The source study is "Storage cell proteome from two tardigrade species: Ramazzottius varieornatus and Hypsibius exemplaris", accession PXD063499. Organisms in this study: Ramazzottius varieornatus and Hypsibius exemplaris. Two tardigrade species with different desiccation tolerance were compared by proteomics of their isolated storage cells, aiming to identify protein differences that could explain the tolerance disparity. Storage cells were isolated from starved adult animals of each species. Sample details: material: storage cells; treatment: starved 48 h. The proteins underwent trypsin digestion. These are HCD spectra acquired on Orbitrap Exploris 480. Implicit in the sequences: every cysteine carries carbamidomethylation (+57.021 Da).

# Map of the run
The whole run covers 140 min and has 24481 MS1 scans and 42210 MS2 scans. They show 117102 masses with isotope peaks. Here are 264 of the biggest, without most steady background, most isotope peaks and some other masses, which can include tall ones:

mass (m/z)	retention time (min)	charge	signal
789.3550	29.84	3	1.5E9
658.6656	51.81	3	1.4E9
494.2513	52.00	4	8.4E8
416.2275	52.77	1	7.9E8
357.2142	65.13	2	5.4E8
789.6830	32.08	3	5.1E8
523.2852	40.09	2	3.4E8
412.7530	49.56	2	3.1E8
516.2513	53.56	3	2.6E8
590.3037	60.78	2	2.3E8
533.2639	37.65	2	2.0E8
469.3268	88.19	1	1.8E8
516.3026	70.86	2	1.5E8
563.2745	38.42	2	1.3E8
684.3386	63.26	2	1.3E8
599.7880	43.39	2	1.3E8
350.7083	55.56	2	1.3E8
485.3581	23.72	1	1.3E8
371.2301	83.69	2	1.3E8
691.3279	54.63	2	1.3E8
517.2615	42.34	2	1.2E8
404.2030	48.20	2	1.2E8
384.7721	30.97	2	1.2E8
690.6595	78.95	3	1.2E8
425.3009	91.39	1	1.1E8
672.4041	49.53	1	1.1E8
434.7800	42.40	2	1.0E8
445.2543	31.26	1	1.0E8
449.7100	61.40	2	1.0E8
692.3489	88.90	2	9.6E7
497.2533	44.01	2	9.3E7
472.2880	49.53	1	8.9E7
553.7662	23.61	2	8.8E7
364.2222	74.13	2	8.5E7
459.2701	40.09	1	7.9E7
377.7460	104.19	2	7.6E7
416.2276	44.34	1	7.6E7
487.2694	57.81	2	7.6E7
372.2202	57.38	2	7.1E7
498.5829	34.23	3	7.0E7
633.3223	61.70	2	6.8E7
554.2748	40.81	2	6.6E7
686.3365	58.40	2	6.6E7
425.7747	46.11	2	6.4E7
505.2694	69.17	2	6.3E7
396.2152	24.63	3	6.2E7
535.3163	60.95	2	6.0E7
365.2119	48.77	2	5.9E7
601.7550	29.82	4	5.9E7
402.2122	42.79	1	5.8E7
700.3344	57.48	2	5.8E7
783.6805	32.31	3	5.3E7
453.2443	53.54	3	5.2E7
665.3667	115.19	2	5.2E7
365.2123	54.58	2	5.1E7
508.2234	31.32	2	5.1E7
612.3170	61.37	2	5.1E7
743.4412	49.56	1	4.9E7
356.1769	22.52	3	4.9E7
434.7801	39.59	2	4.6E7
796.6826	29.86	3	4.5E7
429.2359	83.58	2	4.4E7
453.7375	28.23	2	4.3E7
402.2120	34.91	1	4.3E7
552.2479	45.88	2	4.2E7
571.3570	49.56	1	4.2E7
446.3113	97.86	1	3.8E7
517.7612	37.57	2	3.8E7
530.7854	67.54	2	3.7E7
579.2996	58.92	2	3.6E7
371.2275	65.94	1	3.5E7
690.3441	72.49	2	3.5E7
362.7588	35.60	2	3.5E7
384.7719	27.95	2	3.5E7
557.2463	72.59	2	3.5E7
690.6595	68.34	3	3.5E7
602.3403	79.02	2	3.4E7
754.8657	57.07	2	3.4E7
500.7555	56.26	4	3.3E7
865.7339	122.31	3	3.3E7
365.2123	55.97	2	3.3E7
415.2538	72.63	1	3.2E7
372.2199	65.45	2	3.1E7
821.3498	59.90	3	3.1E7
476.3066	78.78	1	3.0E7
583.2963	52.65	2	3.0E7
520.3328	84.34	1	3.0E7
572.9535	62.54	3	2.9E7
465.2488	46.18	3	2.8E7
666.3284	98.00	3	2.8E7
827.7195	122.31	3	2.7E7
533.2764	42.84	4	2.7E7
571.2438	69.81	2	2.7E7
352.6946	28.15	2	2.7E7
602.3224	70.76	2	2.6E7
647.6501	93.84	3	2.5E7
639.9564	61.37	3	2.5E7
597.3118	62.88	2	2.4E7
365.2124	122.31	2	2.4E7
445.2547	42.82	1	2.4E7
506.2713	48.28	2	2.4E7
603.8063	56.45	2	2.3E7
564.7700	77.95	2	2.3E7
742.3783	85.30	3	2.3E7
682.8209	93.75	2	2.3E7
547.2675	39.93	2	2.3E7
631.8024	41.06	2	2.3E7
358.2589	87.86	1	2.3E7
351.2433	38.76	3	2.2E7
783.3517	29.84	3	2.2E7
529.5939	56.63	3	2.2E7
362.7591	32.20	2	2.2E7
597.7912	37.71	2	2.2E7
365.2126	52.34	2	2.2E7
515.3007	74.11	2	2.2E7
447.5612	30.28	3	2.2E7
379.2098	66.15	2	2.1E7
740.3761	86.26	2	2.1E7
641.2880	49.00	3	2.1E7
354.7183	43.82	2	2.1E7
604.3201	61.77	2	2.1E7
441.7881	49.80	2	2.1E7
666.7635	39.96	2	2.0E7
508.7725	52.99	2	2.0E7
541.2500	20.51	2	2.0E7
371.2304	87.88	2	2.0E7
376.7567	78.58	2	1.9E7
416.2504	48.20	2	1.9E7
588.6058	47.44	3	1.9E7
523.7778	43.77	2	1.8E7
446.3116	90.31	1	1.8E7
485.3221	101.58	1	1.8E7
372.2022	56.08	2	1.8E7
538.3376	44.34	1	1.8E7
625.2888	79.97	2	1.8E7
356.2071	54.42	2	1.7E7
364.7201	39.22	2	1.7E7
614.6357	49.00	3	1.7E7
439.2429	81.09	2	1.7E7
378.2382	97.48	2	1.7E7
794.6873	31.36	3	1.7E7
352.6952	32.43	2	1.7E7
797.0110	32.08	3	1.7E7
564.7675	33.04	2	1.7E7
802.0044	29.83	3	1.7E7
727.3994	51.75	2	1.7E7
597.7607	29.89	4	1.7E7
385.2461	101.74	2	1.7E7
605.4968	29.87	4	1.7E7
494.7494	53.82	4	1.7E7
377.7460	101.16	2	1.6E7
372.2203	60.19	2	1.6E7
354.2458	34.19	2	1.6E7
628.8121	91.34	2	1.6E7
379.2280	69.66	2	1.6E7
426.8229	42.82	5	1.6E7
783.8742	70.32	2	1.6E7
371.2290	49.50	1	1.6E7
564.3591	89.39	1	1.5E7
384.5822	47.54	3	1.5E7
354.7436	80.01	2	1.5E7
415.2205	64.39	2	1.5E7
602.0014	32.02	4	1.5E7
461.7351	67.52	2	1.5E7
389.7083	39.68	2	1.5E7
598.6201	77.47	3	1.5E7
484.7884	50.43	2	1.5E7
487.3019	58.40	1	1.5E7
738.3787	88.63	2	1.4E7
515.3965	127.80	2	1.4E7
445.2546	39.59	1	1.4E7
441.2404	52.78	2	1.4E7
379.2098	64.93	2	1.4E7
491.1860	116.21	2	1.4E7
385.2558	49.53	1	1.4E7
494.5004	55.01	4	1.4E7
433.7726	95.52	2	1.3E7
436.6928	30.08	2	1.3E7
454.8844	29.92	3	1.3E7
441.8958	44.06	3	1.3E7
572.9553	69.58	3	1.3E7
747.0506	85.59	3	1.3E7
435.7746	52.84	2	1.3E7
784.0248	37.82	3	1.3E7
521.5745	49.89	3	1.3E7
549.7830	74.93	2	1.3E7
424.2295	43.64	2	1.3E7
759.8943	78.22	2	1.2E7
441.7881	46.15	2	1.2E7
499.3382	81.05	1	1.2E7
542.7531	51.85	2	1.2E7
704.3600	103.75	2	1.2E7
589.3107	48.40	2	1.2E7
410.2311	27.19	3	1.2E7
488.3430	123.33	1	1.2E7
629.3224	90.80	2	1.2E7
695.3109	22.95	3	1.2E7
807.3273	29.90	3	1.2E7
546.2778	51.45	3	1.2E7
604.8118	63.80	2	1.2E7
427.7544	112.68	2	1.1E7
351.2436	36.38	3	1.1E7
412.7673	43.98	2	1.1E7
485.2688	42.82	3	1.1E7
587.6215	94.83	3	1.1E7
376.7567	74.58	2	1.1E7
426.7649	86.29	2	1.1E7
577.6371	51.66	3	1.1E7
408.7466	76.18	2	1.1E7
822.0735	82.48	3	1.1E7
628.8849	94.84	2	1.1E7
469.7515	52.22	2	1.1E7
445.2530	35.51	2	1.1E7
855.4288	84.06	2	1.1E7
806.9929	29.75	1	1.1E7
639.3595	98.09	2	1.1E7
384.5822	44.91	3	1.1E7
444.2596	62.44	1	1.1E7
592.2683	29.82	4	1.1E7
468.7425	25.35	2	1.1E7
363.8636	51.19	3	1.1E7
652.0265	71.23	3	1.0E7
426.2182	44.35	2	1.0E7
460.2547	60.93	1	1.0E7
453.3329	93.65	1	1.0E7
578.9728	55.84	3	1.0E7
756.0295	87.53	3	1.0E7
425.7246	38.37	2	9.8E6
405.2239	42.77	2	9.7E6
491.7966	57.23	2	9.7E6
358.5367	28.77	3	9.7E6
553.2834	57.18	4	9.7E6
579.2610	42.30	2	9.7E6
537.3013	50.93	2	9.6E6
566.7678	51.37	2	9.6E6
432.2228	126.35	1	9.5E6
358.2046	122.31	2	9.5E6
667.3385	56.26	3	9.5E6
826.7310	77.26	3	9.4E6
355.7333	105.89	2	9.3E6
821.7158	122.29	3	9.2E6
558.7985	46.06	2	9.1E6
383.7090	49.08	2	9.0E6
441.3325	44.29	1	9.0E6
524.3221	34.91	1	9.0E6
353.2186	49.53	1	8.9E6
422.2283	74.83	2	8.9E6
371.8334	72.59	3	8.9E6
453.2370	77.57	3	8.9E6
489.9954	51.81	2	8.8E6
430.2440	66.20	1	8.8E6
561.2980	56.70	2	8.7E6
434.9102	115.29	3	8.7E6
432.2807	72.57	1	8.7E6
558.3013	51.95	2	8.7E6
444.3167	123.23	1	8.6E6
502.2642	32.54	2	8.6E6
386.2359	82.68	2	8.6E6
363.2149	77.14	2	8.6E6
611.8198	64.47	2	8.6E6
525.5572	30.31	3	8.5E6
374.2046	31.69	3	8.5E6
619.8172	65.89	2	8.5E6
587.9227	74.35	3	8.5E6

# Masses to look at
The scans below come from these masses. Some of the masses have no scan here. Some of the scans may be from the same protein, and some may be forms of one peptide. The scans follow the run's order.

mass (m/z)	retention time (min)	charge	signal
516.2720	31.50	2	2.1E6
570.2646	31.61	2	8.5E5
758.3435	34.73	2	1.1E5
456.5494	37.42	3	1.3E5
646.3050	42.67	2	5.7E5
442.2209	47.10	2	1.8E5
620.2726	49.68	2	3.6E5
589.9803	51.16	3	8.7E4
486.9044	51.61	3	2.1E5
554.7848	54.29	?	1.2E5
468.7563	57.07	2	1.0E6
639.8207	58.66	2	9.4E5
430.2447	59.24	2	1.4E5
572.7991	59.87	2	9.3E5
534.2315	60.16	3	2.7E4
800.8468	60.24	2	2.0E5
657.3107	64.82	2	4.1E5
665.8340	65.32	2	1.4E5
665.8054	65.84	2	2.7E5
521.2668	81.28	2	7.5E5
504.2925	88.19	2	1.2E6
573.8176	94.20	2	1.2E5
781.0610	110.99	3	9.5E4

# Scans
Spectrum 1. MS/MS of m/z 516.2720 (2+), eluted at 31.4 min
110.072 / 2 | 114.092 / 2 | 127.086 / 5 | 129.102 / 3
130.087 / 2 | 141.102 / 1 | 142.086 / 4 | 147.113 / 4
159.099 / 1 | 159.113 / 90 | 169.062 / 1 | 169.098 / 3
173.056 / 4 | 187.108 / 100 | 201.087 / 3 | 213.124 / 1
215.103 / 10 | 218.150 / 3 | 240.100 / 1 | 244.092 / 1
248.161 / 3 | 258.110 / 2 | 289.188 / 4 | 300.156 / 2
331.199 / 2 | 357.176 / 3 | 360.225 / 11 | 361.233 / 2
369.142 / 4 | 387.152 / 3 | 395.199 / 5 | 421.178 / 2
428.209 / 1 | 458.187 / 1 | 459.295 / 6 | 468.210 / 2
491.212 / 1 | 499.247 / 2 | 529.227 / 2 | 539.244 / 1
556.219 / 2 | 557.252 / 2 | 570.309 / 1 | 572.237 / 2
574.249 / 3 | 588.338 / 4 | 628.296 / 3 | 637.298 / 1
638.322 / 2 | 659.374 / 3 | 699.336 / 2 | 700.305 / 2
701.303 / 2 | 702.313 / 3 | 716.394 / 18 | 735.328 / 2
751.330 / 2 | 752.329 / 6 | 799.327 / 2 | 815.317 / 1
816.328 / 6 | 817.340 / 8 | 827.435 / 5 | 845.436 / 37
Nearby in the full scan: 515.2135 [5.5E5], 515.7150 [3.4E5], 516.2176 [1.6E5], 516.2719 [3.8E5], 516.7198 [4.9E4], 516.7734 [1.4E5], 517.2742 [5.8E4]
Peak annotations:
y(1) +K	147.113
y(2) +A	218.150
y(3) +A	289.188
y(4) +A	360.225
y(5) +V	459.295
y(6) +E	588.338
y(7) +A	659.374
y(8) +G	716.394
y(9) +E	845.436
b(2) +SV	187.108
y(1)-H2O	129.102
y(1)-NH3	130.087
b(2)-H2O	169.098
a(2)	159.113
int AE	201.087
int EGA-H2O	240.100
int EGA	258.110
int AEV	300.156
int VEGA	357.176
int EGAE	387.152
Top hit: SVEGAEVAAAK (high, 99%)

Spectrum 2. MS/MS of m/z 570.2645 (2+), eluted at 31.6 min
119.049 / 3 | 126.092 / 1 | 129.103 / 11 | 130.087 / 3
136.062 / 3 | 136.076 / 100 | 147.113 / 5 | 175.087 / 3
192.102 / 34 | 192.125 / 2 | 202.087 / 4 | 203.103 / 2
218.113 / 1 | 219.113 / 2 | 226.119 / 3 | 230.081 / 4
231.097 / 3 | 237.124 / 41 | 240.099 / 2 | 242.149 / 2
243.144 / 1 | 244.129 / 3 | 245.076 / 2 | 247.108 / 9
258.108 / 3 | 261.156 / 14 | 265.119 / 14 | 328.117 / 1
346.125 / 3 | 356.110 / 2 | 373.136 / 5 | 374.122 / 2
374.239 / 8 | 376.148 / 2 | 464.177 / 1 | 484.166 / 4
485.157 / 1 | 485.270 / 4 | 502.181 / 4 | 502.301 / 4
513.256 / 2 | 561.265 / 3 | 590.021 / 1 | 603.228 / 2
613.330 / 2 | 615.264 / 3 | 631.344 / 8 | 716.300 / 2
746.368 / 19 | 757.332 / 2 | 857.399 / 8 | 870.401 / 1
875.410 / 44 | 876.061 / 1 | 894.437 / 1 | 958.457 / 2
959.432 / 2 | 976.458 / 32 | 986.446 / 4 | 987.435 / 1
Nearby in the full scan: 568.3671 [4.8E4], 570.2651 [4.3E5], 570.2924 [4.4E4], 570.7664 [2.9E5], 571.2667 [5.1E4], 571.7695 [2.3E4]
Peak annotations:
y(1) +K	147.113
y(2) +N	261.156
y(3) +L	374.239
y(4) +Q	502.301
y(5) +E	631.344
y(6) +D	746.368
y(7) +E	875.410
y(8) +T	976.458
b(2) +YT	265.119
y(1)-H2O	129.103
y(1)-NH3	130.087
y(2)-H2O	243.144
y(2)-NH3	244.129
y(4)-NH3	485.270
y(5)-H2O	613.330
y(7)-H2O	857.399
y(8)-NH3	959.432
b(2)-H2O	247.108
b(3)-H2O	376.148
a(2)	237.124
p-H2O 2+	561.265
int TE-CO	203.103
int TE	231.097
int EQ-H2O	240.099
int QL	242.149
int ED	245.076
int EQ	258.108
int TED	346.125
int EDE-H2O	356.110
int DEQ	373.136
int EDE	374.122
int EDEQ	502.181
imm Y	136.076
Top hit: YTEDEQLNK (high, 99%)

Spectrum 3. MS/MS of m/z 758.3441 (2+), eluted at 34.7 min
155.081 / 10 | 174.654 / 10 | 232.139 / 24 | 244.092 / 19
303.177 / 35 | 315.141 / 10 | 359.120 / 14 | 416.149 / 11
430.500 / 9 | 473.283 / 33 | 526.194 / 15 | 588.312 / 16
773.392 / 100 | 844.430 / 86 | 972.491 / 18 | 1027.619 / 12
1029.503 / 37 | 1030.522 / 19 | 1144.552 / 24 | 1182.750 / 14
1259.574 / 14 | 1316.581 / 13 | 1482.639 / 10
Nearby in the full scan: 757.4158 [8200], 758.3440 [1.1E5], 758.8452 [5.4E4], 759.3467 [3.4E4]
Peak annotations:
y(2) +GR	232.139
y(3) +A	303.177
y(5) +GL	473.283
y(6) +D	588.312
y(8) +GQ	773.392
y(9) +A	844.430
y(10) +Q	972.491
y(11) +G	1029.503
y(12) +D	1144.552
y(13) +D	1259.574
y(14) +G	1316.581
b(7)-H2O	526.194
int QD	244.092
int AGDD	359.120
Top hit: GAAGDDGQAGQDGLAGR (high, 99%)

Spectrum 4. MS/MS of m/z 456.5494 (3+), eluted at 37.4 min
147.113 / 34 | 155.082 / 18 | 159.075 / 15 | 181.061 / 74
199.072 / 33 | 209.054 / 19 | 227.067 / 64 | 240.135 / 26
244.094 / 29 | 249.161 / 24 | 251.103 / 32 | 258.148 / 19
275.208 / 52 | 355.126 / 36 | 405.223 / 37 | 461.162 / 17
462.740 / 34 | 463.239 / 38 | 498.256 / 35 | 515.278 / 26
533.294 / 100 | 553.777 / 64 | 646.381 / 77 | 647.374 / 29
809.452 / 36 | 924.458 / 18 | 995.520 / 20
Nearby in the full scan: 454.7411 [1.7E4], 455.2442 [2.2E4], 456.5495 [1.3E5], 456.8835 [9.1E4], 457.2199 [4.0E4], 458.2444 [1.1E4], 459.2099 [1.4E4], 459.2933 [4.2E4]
Peak annotations:
y(1) +K	147.113
y(2) +K	275.208
y(4) +EE	533.294
y(5) +L	646.381
y(6) +Y	809.452
y(6) 2+	405.223
y(7) +D	924.458
y(7) 2+	462.740
y(8) +A	995.520
y(8) 2+	498.256
y(4)-H2O	515.278
y(4)-H2O 2+	258.148
y(9)-NH3 2+	553.777
b(2)-H2O	227.067
b(3)-H2O	355.126
int DQ	244.094
y(7) 2+ 13C	463.239
Top hit: EDQADYLEEKK (high, 99%)

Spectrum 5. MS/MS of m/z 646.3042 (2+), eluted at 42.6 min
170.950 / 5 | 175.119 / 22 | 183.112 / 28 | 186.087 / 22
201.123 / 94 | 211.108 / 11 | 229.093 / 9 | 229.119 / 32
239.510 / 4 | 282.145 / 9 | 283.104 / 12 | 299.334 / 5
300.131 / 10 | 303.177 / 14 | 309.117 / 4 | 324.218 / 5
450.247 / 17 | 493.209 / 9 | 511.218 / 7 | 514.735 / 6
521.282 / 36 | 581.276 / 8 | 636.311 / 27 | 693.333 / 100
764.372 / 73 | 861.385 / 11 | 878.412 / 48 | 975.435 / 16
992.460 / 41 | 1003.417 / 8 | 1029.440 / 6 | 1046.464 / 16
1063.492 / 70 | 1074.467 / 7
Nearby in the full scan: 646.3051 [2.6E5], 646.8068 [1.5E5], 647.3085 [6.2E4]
Peak annotations:
y(1) +R	175.119
y(2) +Q	303.177
y(3) +F	450.247
y(4) +A	521.282
y(5) +D	636.311
y(6) +G	693.333
y(7) +A	764.372
y(8) +N	878.412
y(9) +N	992.460
y(10) +A	1063.492
b(2) +EV	229.119
y(8)-NH3	861.385
y(9)-NH3	975.435
y(10)-NH3	1046.464
b(2)-H2O	211.108
b(3)-H2O	282.145
b(5)-NH3	511.218
a(2)	201.123
int AN	186.087
int NN	229.093
int ANN	300.131
Top hit: EVANNAGDAFQR (high, 99%)

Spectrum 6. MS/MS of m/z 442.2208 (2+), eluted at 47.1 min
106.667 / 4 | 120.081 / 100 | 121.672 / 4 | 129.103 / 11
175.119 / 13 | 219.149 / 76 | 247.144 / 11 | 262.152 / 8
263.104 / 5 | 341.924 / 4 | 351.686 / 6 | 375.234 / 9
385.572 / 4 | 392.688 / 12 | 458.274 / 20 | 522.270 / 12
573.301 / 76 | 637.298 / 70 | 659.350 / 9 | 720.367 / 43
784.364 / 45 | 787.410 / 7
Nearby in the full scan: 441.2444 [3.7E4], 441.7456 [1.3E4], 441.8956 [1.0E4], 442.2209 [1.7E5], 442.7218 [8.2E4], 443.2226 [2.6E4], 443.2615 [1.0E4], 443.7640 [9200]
Peak annotations:
y(1) +R	175.119
y(2) +S	262.152
y(3) +I	375.234
y(4) +M(ox)	522.270
y(5) +D	637.298
y(6) +F	784.364
y(6) 2+	392.688
b(2) +VF	247.144
y(4)-CH4SO	458.274
y(5)-CH4SO	573.301
y(6)-CH4SO	720.367
a(2)	219.149
int FD	263.104
imm F	120.081
Top hit: VFDM(ox)ISR (high, 99%)

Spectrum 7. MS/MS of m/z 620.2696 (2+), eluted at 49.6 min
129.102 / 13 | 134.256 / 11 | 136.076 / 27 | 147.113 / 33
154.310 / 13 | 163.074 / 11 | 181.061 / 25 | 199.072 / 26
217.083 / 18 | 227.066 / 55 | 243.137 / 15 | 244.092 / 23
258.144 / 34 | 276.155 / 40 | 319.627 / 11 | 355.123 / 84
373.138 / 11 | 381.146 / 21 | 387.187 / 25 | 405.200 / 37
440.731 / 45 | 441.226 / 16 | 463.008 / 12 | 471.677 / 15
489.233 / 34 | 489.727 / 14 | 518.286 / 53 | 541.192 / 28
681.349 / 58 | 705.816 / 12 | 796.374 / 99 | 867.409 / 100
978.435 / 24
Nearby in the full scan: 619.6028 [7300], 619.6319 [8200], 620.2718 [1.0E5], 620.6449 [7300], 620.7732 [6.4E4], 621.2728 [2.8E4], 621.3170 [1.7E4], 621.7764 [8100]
Relative to scan 4, this peptide measures about 128.10 Da lighter. Shared peaks include that scan's y(1). Shifted by that mass: scan 4's y(4) to 405.200 (y(3) here), y(5) to 518.286 (y(4) here), y(6) to 681.349 (y(5) here), y(7) to 796.374 (y(6) here), y(8) to 867.409 (y(7) here).
Peak annotations:
y(1) +K	147.113
y(2) +E	276.155
y(3) +E	405.200
y(4) +L	518.286
y(5) +Y	681.349
y(6) +D	796.374
y(7) +A	867.409
b(3) +EDQ	373.138
y(1)-H2O	129.102
y(2)-H2O	258.144
y(3)-H2O	387.187
y(8)-NH3	978.435
y(8)-H2O 2+	489.233
y(8)-NH3 2+	489.727
b(2)-H2O	227.066
b(3)-H2O	355.123
b(5)-H2O	541.192
a(2)	217.083
int LE	243.137
int DQ	244.092
imm Y	136.076
Top hit: EDQADYLEEK (fairly high, 90%)

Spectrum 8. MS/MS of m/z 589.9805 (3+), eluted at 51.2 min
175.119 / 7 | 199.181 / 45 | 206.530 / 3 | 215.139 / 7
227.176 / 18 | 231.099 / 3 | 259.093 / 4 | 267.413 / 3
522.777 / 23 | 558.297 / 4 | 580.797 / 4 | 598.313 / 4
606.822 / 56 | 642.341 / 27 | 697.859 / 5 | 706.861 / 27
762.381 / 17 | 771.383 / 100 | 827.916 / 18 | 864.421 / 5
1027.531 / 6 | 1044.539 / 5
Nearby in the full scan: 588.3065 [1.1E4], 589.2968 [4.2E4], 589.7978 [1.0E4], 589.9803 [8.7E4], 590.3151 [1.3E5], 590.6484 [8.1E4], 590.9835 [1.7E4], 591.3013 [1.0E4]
Peak annotations:
y(1) +R	175.119
y(9)	1044.539
y(9) 2+	522.777
y(10) 2+ +A	558.297
y(11) 2+ +P	606.822
y(12) 2+ +A	642.341
y(13) 2+ +E	706.861
y(14) 2+ +E	771.383
b(2) +II	227.176
y(11)-NH3 2+	598.313
y(13)-H2O 2+	697.859
y(14)-H2O 2+	762.381
a(2)	199.181
int ET	231.099
int EE	259.093
Top hit: IIEEAPAPGISEETRR (high, 99%)

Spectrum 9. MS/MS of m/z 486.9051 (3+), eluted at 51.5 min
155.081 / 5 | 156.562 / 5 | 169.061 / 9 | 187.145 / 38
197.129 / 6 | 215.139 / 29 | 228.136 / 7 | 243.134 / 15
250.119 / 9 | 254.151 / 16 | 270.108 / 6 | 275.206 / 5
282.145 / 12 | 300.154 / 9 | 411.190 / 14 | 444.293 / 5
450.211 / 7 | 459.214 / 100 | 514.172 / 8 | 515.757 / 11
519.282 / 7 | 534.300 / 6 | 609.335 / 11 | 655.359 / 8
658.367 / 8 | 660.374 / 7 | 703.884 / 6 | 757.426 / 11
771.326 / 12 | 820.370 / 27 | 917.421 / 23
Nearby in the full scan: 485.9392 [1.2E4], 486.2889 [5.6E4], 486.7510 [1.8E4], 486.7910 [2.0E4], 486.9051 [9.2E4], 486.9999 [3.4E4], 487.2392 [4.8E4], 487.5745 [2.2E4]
Peak annotations:
y(2) +KK	275.206
y(4) +DE	519.282
y(7) +GDE	820.370
y(8) +P	917.421
y(8) 2+	459.214
y(9) 2+ +L	515.757
b(3) +EGL	300.154
y(8)-H2O 2+	450.211
b(2)-H2O	169.061
b(3)-H2O	282.145
b(4)-H2O	411.190
int PG	155.081
int LE-CO	215.139
int LE	243.134
int PGD	270.108
Top hit: EGLELPGDEDEKK (high, 99%)

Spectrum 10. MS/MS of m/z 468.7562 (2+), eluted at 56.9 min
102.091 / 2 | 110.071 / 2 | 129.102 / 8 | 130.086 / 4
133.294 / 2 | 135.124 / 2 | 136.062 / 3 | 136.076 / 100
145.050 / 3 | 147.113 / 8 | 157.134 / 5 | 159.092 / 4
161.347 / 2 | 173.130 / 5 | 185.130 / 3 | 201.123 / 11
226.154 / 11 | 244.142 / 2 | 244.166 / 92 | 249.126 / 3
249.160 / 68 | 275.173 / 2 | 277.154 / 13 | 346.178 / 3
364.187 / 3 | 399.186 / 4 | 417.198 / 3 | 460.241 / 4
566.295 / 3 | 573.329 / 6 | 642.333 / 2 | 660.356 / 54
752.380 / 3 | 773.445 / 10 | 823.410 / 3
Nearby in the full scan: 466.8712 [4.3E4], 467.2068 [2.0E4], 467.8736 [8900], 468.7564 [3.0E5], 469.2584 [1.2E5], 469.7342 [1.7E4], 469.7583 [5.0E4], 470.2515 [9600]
Peak annotations:
y(1) +K	147.113
y(2) +P	244.166
y(4) +TD	460.241
y(5) +L	573.329
y(6) +S	660.356
y(7) +L	773.445
b(2) +YL	277.154
b(3) +S	364.187
y(1)-H2O	129.102
y(1)-NH3	130.086
y(2)-H2O	226.154
b(3)-H2O	346.178
a(2)	249.160
int LS-CO	173.130
int LS	201.123
int SLTD	417.198
imm Y	136.076
Top hit: YLSLTDPK (high, 99%)

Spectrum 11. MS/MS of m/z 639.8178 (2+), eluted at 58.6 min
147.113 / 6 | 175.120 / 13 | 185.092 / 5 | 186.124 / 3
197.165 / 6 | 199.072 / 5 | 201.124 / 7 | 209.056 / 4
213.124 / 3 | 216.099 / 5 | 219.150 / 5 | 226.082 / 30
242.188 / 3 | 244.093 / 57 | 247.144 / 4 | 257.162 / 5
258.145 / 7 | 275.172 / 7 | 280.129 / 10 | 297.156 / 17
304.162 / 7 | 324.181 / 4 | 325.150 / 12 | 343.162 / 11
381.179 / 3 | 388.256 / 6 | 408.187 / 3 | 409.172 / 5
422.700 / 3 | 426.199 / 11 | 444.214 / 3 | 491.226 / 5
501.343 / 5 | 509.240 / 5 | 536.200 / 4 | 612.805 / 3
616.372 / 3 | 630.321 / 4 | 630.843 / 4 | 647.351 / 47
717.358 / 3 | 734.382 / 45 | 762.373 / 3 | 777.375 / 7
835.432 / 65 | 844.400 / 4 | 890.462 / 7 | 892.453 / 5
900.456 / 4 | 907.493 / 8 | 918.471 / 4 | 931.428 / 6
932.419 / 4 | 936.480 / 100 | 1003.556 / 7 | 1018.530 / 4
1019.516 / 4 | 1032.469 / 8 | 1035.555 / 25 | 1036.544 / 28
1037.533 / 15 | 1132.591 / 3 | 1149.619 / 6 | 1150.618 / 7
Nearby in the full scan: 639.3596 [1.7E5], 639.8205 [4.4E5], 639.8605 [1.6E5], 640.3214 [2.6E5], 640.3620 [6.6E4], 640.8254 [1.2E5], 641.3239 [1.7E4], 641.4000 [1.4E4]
Peak annotations:
y(1) +R	175.120
y(2) +E	304.162
y(5) +PFV	647.351
y(5) 2+	324.181
y(6) +S	734.382
y(7) +T	835.432
y(8) +T	936.480
y(9) +V	1035.555
b(2) +EN	244.093
b(3) +V	343.162
b(4) +T	444.214
y(5)-NH3	630.321
y(6)-NH3	717.358
y(8)-H2O	918.471
y(9)-NH3	1018.530
b(2)-H2O	226.082
b(3)-H2O	325.150
b(4)-H2O	426.199
a(2)	216.099
int SP	185.092
int VT	201.124
int FV-CO	219.150
int FV	247.144
Top hit: ENVTTSPFVER (high, 99%)

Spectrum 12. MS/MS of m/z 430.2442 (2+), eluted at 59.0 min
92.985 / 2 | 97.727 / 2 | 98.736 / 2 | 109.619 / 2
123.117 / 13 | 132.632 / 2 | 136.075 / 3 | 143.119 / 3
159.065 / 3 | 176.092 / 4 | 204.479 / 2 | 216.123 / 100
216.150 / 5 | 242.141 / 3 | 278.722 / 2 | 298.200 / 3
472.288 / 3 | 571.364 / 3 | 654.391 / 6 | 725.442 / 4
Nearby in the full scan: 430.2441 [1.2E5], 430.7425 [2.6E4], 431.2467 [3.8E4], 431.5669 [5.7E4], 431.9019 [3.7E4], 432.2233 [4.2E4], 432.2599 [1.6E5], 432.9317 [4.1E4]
Peak annotations: none
Top hit: unknown

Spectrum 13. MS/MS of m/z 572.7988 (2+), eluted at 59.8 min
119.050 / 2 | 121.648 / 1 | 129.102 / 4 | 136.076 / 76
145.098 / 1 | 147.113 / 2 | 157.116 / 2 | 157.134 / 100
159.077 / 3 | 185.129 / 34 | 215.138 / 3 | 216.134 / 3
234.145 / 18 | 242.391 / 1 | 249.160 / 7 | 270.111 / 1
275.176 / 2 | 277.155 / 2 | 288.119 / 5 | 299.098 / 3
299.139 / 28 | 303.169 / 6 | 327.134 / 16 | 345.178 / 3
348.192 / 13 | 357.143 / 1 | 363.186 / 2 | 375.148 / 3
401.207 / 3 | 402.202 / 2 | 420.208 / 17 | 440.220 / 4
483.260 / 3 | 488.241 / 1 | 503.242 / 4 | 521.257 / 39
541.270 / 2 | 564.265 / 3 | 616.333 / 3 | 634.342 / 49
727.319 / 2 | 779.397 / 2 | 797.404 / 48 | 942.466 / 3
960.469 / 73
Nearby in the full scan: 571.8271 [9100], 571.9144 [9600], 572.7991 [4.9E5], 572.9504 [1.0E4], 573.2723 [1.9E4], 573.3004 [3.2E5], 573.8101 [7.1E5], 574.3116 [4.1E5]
Peak annotations:
y(1) +K	147.113
y(2) +S	234.145
y(3) +E	363.186
y(4) +G	420.208
y(5) +T	521.257
y(6) +I	634.342
y(7) +Y	797.404
y(8) +Y	960.469
b(2) +AI	185.129
b(3) +Y	348.192
y(1)-H2O	129.102
y(2)-H2O	216.134
y(3)-H2O	345.178
y(4)-H2O	402.202
y(5)-H2O	503.242
y(6)-H2O	616.333
y(7)-H2O	779.397
y(8)-H2O	942.466
a(2)	157.134
int TG	159.077
int IT	215.138
int IY-CO	249.160
int TGE-H2O	270.111
int IY	277.155
int TGE	288.119
int YY-CO	299.139
int YY	327.134
int TGES	375.148
int IYY	440.220
int YYIT	541.270
imm Y	136.076
Top hit: AIYYITGESK (high, 99%)

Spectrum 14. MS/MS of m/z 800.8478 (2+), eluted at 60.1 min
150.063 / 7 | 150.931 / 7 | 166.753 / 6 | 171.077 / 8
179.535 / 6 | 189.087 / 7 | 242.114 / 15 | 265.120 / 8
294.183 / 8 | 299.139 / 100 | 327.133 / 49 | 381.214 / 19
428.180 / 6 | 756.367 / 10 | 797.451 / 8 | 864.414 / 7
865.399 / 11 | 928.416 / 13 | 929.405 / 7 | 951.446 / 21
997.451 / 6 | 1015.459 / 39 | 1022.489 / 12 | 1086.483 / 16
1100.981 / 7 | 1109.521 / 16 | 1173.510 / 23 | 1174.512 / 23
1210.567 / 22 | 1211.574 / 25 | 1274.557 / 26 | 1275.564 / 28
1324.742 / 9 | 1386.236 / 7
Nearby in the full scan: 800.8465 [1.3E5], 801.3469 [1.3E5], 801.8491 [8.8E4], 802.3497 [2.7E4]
Peak annotations:
y(2) +FK	294.183
y(3) +S	381.214
y(6) +EM(ox)V	756.367
y(8) +GD	928.416
y(9) +S	1015.459
y(10) +A	1086.483
y(11) +S	1173.510
y(12) +T	1274.557
b(2) +YY	327.133
b(3) +T	428.180
y(8)-CH4SO	864.414
y(9)-CH4SO	951.446
y(10)-CH4SO	1022.489
y(11)-CH4SO	1109.521
y(12)-CH4SO	1210.567
a(2)	299.139
int TS-H2O	171.077
int TS	189.087
int YT	265.120
y(11) 13C	1174.512
y(12)-CH4SO 13C	1211.574
y(12) 13C	1275.564
Top hit: YYTSASGDEM(ox)VSFK (high, 99%)

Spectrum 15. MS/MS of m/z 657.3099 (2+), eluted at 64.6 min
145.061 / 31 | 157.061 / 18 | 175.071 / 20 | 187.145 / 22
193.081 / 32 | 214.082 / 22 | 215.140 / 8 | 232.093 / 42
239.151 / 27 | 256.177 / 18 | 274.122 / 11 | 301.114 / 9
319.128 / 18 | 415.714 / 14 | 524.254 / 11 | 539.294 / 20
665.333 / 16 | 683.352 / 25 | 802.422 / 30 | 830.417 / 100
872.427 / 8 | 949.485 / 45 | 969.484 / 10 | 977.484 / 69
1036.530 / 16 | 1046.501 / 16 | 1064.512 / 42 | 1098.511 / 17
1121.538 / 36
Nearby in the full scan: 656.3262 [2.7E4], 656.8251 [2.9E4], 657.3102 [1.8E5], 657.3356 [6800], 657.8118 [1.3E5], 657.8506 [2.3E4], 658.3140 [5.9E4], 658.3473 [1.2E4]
Peak annotations:
y(2) +SS	193.081
b(2) +VR	256.177
b(5) +PAD	539.294
b(7) +GS	683.352
b(8) +F	830.417
b(8) 2+	415.714
b(9) +F	977.484
b(10) +S	1064.512
b(11) +G	1121.538
y(2)-H2O	175.071
y(3)-H2O	232.093
y(4)-H2O	319.128
b(2)-NH3	239.151
b(7)-H2O	665.333
b(10)-H2O	1046.501
a(8)	802.422
a(9)	949.485
int GS	145.061
Top hit: VRPADGSFFSGSS (high, 99%)

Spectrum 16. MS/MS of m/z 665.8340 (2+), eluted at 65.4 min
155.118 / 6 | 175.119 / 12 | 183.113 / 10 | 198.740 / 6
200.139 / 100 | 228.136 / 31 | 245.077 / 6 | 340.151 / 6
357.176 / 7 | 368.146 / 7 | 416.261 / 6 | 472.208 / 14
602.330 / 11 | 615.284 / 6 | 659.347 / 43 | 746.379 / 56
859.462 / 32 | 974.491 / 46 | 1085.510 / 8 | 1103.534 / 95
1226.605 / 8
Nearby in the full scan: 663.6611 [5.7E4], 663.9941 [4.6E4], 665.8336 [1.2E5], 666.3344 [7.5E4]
Peak annotations:
y(1) +R	175.119
y(3) +LQ	416.261
y(5) +GE	602.330
y(6) +G	659.347
y(7) +S	746.379
y(8) +L	859.462
y(9) +D	974.491
y(10) +E	1103.534
b(2) +NI	228.136
b(3) +E	357.176
b(4) +D	472.208
y(10)-H2O	1085.510
b(3)-NH3	340.151
a(2)	200.139
int ED	245.077
Top hit: NIEDLSGGELQR (high, 99%)

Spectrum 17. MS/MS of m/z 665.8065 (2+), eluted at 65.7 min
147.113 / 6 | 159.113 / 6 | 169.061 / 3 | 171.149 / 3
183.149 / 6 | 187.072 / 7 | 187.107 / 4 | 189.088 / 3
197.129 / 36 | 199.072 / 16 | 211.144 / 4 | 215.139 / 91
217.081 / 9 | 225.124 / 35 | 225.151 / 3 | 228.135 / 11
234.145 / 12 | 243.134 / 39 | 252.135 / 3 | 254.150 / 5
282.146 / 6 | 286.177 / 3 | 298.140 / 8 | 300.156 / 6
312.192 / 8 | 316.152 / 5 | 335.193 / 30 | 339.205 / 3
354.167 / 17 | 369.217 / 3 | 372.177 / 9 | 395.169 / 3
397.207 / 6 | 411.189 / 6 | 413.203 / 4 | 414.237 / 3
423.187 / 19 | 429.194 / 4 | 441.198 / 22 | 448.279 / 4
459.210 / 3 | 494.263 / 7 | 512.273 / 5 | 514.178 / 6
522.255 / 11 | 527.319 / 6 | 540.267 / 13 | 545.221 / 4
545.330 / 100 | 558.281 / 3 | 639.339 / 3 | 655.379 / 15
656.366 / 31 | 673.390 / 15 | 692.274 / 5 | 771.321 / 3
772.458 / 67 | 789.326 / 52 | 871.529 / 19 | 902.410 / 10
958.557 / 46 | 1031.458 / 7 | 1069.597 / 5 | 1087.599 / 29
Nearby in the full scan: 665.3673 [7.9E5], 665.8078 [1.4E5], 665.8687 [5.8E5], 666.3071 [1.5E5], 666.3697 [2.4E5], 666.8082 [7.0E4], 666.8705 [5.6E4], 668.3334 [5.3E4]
Relative to scan 9, this peptide measures about 128.10 Da lighter. Shared peaks include that scan's b(3). Shifted by that mass, divided by the ion's charge: that scan's y(2) to 147.113 (y(1) here), y(7) to 692.274 (y(6) here), y(8) to 789.326 (y(7) here), y(8) 2+ to 395.169 (y(7) 2+ here).
Peak annotations:
y(1) +K	147.113
y(6)	692.274
y(7) +P	789.326
y(7) 2+	395.169
y(8) +L	902.410
y(9) +E	1031.458
b(2) +EG	187.072
b(3) +L	300.156
b(4) +E	429.194
b(6) +LP	639.339
y(7)-H2O	771.321
b(2)-H2O	169.061
b(3)-H2O	282.146
b(4)-H2O	411.189
Top hit: EGLELPGDEDEK (fairly high, 90%)
Probable second peptide in the scan: ELESVVQPITSK (2+, m/z 665.37): y(2) 234.145, b(2) 243.134, y(3) 335.193, b(3) 372.177, y(4) 448.279, b(4) 459.210, y(5) 545.330, b(5) 558.281, y(6) 673.390, y(7) 772.458, y(8) 871.529, y(9) 958.557, y(10) 1087.599

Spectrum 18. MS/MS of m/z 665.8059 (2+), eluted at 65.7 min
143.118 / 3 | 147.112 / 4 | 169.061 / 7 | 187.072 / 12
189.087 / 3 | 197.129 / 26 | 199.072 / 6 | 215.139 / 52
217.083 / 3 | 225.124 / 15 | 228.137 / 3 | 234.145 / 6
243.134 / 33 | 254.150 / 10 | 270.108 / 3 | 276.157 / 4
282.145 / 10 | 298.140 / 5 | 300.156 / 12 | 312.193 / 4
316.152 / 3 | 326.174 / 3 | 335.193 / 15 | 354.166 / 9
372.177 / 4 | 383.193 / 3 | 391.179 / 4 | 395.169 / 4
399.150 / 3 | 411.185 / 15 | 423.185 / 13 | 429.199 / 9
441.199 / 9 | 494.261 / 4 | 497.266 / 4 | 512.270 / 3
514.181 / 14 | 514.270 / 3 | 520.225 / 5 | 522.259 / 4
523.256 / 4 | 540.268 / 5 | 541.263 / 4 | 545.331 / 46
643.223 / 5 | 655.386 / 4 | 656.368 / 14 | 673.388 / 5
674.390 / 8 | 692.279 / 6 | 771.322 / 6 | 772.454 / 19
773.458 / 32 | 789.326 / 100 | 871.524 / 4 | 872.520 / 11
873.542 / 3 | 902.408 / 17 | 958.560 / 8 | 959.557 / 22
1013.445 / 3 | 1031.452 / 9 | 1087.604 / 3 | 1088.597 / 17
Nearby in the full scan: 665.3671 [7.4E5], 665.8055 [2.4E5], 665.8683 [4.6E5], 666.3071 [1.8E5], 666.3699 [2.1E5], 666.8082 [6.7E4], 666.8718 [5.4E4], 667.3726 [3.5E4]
Same precursor as scan 17 and at about the same time. Recurring here: that scan's b(3), b(4), y(1), y(6), y(7), y(7) 2+, y(8) and y(9).
Peak annotations:
y(1) +K	147.112
y(2) +E	276.157
y(3) +D	391.179
y(4) +E	520.225
y(6) +GD	692.279
y(7) +P	789.326
y(7) 2+	395.169
y(8) +L	902.408
y(9) +E	1031.452
b(2) +EG	187.072
b(3) +L	300.156
b(4) +E	429.199
y(7)-H2O	771.322
y(9)-H2O	1013.445
b(2)-H2O	169.061
b(3)-H2O	282.145
b(4)-H2O	411.185
int PGD	270.108
int LPGD	383.193
int PGDE	399.150
int PGDED	514.181
int PGDEDE	643.223
Top hit: EGLELPGDEDEK (high, 99%)
Probable second peptide in the scan: ELESVVQPITSK (2+, m/z 665.37): y(2) 234.145, b(2) 243.134, y(3) 335.193, b(3) 372.177, y(5) 545.331, y(6) 673.388, y(7) 772.454, y(8) 871.524, y(9) 958.560, y(10) 1087.604

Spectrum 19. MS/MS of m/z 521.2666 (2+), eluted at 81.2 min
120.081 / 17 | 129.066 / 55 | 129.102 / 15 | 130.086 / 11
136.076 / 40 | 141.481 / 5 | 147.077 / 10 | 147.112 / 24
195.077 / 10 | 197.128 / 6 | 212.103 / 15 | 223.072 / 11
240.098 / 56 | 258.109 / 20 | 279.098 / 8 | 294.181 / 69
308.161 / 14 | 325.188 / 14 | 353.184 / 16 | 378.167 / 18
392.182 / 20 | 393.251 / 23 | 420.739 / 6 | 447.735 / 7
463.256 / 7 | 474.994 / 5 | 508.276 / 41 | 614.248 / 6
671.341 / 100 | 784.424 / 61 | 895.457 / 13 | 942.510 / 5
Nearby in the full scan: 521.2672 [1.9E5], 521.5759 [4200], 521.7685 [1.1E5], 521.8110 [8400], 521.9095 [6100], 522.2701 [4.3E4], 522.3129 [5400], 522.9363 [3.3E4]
Peak annotations:
y(1) +K	147.112
y(2) +F	294.181
y(3) +V	393.251
y(4) +D	508.276
y(5) +Y	671.341
y(6) +I	784.424
b(2) +EQ	258.109
y(1)-H2O	129.102
y(1)-NH3	130.086
y(7)-NH3	895.457
y(7)-H2O 2+	447.735
b(2)-H2O	240.098
b(3)-H2O	353.184
int YD	279.098
int YDV	378.167
int IYD	392.182
imm F	120.081
imm Y	136.076
Top hit: EQIYDVFK (high, 99%)

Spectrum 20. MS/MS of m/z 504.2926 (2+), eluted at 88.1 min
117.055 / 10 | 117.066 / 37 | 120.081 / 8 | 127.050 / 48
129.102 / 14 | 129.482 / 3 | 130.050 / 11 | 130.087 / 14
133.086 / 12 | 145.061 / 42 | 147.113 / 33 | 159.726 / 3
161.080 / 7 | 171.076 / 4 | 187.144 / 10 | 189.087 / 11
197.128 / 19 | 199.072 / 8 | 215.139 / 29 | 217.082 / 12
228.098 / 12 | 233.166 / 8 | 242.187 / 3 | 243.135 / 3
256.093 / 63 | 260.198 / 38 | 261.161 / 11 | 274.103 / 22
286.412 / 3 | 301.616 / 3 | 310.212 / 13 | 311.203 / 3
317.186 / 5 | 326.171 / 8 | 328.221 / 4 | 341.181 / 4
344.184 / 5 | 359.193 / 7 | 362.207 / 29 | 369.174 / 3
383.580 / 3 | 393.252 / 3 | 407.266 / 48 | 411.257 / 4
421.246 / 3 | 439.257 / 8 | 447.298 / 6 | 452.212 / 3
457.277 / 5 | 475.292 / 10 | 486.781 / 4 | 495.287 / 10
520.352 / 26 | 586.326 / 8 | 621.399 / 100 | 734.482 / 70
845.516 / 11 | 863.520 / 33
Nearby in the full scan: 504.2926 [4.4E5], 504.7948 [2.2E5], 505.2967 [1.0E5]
Peak annotations:
y(1) +K	147.113
y(2) +L	260.198
y(3) +F	407.266
y(4) +L	520.352
y(5) +T	621.399
y(5) 2+	311.203
y(6) +I	734.482
y(7) +E	863.520
b(2) +GS	145.061
b(3) +E	274.103
y(1)-H2O	129.102
y(1)-NH3	130.087
y(2)-H2O	242.187
y(7)-H2O	845.516
b(2)-H2O	127.050
b(3)-H2O	256.093
b(4)-H2O	369.174
a(2)	117.066
p-H2O 2+	495.287
int IT-CO	187.144
int SE-CO	189.087
int IT-H2O	197.128
int SE-H2O	199.072
int IT	215.139
int SE	217.082
int LF-CO	233.166
int EI	243.135
int LF	261.161
int ITL-H2O	310.212
int EIT-H2O	326.171
int ITL	328.221
int EIT	344.184
int TLF	362.207
int ITLF	475.292
imm F	120.081
Top hit: GSEITLFLK (high, 99%)

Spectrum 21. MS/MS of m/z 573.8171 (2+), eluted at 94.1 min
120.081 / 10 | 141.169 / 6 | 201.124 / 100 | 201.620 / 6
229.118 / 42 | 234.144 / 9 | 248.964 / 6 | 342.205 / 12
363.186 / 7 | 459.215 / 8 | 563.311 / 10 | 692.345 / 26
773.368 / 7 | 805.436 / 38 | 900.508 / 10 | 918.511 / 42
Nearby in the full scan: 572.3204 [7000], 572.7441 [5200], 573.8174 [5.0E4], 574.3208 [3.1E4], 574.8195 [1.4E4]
Peak annotations:
y(2) +SK	234.144
y(3) +E	363.186
y(5) +SL	563.311
y(6) +E	692.345
y(7) +L	805.436
y(8) +L	918.511
b(2) +DI	229.118
b(3) +L	342.205
y(8)-H2O	900.508
a(2)	201.124
Top hit: DILLESLESK (high, 99%)

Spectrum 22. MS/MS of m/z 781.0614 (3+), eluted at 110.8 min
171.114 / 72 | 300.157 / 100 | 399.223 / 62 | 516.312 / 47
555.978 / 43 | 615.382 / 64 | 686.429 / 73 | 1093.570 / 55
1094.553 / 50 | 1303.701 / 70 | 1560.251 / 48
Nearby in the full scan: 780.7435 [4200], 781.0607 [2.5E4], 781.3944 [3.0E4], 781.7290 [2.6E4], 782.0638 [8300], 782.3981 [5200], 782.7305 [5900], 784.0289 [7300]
Peak annotations:
y(4)	516.312
y(5) +V	615.382
y(6) +A	686.429
y(9) +DEY	1093.570
y(11) +PI	1303.701
b(2) +GI	171.114
b(3) +E	300.157
b(4) +V	399.223
Top hit: GIEVIYM(ox)TDPIDEYAVQQLK (fairly high, 90%)

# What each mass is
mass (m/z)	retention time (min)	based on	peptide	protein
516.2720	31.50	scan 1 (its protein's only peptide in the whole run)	SVEGAEVAAAK	Histone H2A (A0A1W0WQY5) (rests on one peptide)
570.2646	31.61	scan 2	YTEDEQLNK	Heat shock protein HSP 90-alpha (A0A1W0WYF6)
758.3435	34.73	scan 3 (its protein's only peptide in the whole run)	GAAGDDGQAGQDGLAGR	Collagen alpha-1(IV) chain (A0A1W0XEP0) (rests on one peptide)
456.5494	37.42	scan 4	EDQADYLEEKK	Heat shock protein HSP 90-alpha (A0A1W0WYF6)
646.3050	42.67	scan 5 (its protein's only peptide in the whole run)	EVANNAGDAFQR	Uncharacterized protein (A0A9X6RK42) (rests on one peptide)
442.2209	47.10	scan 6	VFDM(ox)ISR	Eukaryotic initiation factor 4A (A0A1W0WQU6)
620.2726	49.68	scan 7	EDQADYLEEK	Heat shock protein HSP 90-alpha (A0A1W0WYF6)
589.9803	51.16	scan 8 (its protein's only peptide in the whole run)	IIEEAPAPGISEETRR	Methylcrotonoyl-CoA carboxylase subunit alpha, mitochondrial (A0A1D1V4E1) (rests on one peptide)
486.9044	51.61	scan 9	EGLELPGDEDEKK	Heat shock protein HSP 90-alpha (A0A1W0WYF6)
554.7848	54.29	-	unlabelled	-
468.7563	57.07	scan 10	YLSLTDPK	Heat shock protein HSP 90-alpha (A0A1W0WYF6)
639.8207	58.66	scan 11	ENVTTSPFVER	Heat shock protein HSP 90-alpha (A0A1W0WYF6)
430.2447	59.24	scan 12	unlabelled	-
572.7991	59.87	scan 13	AIYYITGESK	Heat shock protein HSP 90-alpha (A0A1W0WYF6)
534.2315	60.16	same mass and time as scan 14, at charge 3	YYTSASGDEM(ox)VSFK	Heat shock protein HSP 90-alpha (A0A1W0WYF6)
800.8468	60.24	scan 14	YYTSASGDEM(ox)VSFK	Heat shock protein HSP 90-alpha (A0A1W0WYF6)
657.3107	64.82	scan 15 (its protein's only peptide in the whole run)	VRPADGSFFSGSS	Uncharacterized protein (A0A1W0WCE2) (rests on one peptide)
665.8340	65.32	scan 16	NIEDLSGGELQR	ABC transporter domain-containing protein (A0A1D1UH11)
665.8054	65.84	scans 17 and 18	EGLELPGDEDEK	Heat shock protein HSP 90-alpha (A0A1W0WYF6)
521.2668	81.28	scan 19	EQIYDVFK	Eukaryotic initiation factor 4A (A0A1W0WQU6)
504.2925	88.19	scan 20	GSEITLFLK	Heat shock protein HSP 90-alpha (A0A1W0WYF6)
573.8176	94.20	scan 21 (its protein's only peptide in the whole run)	DILLESLESK	Uncharacterized protein (A0A1W0X9G9) (rests on one peptide)
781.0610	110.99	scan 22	GIEVIYM(ox)TDPIDEYAVQQLK	Heat shock protein HSP 90-alpha (A0A1W0WYF6)

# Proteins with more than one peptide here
- Scans 2, 4, 7, 9, 10, 11, 13, 14, 17, 18, 20 and 22: 11 peptides of Heat shock protein HSP 90-alpha (BV898_05798, A0A1W0WYF6). These scans cover residues 56-63, 178-197, 276-284, 457-470, 482-502, 507-526 and 539-551 of its 725 residues.
- Scans 6 and 19: 2 peptides of Eukaryotic initiation factor 4A (BV898_08459, A0A1W0WQU6). These scans cover residues 166-172 and 198-205 of its 410 residues.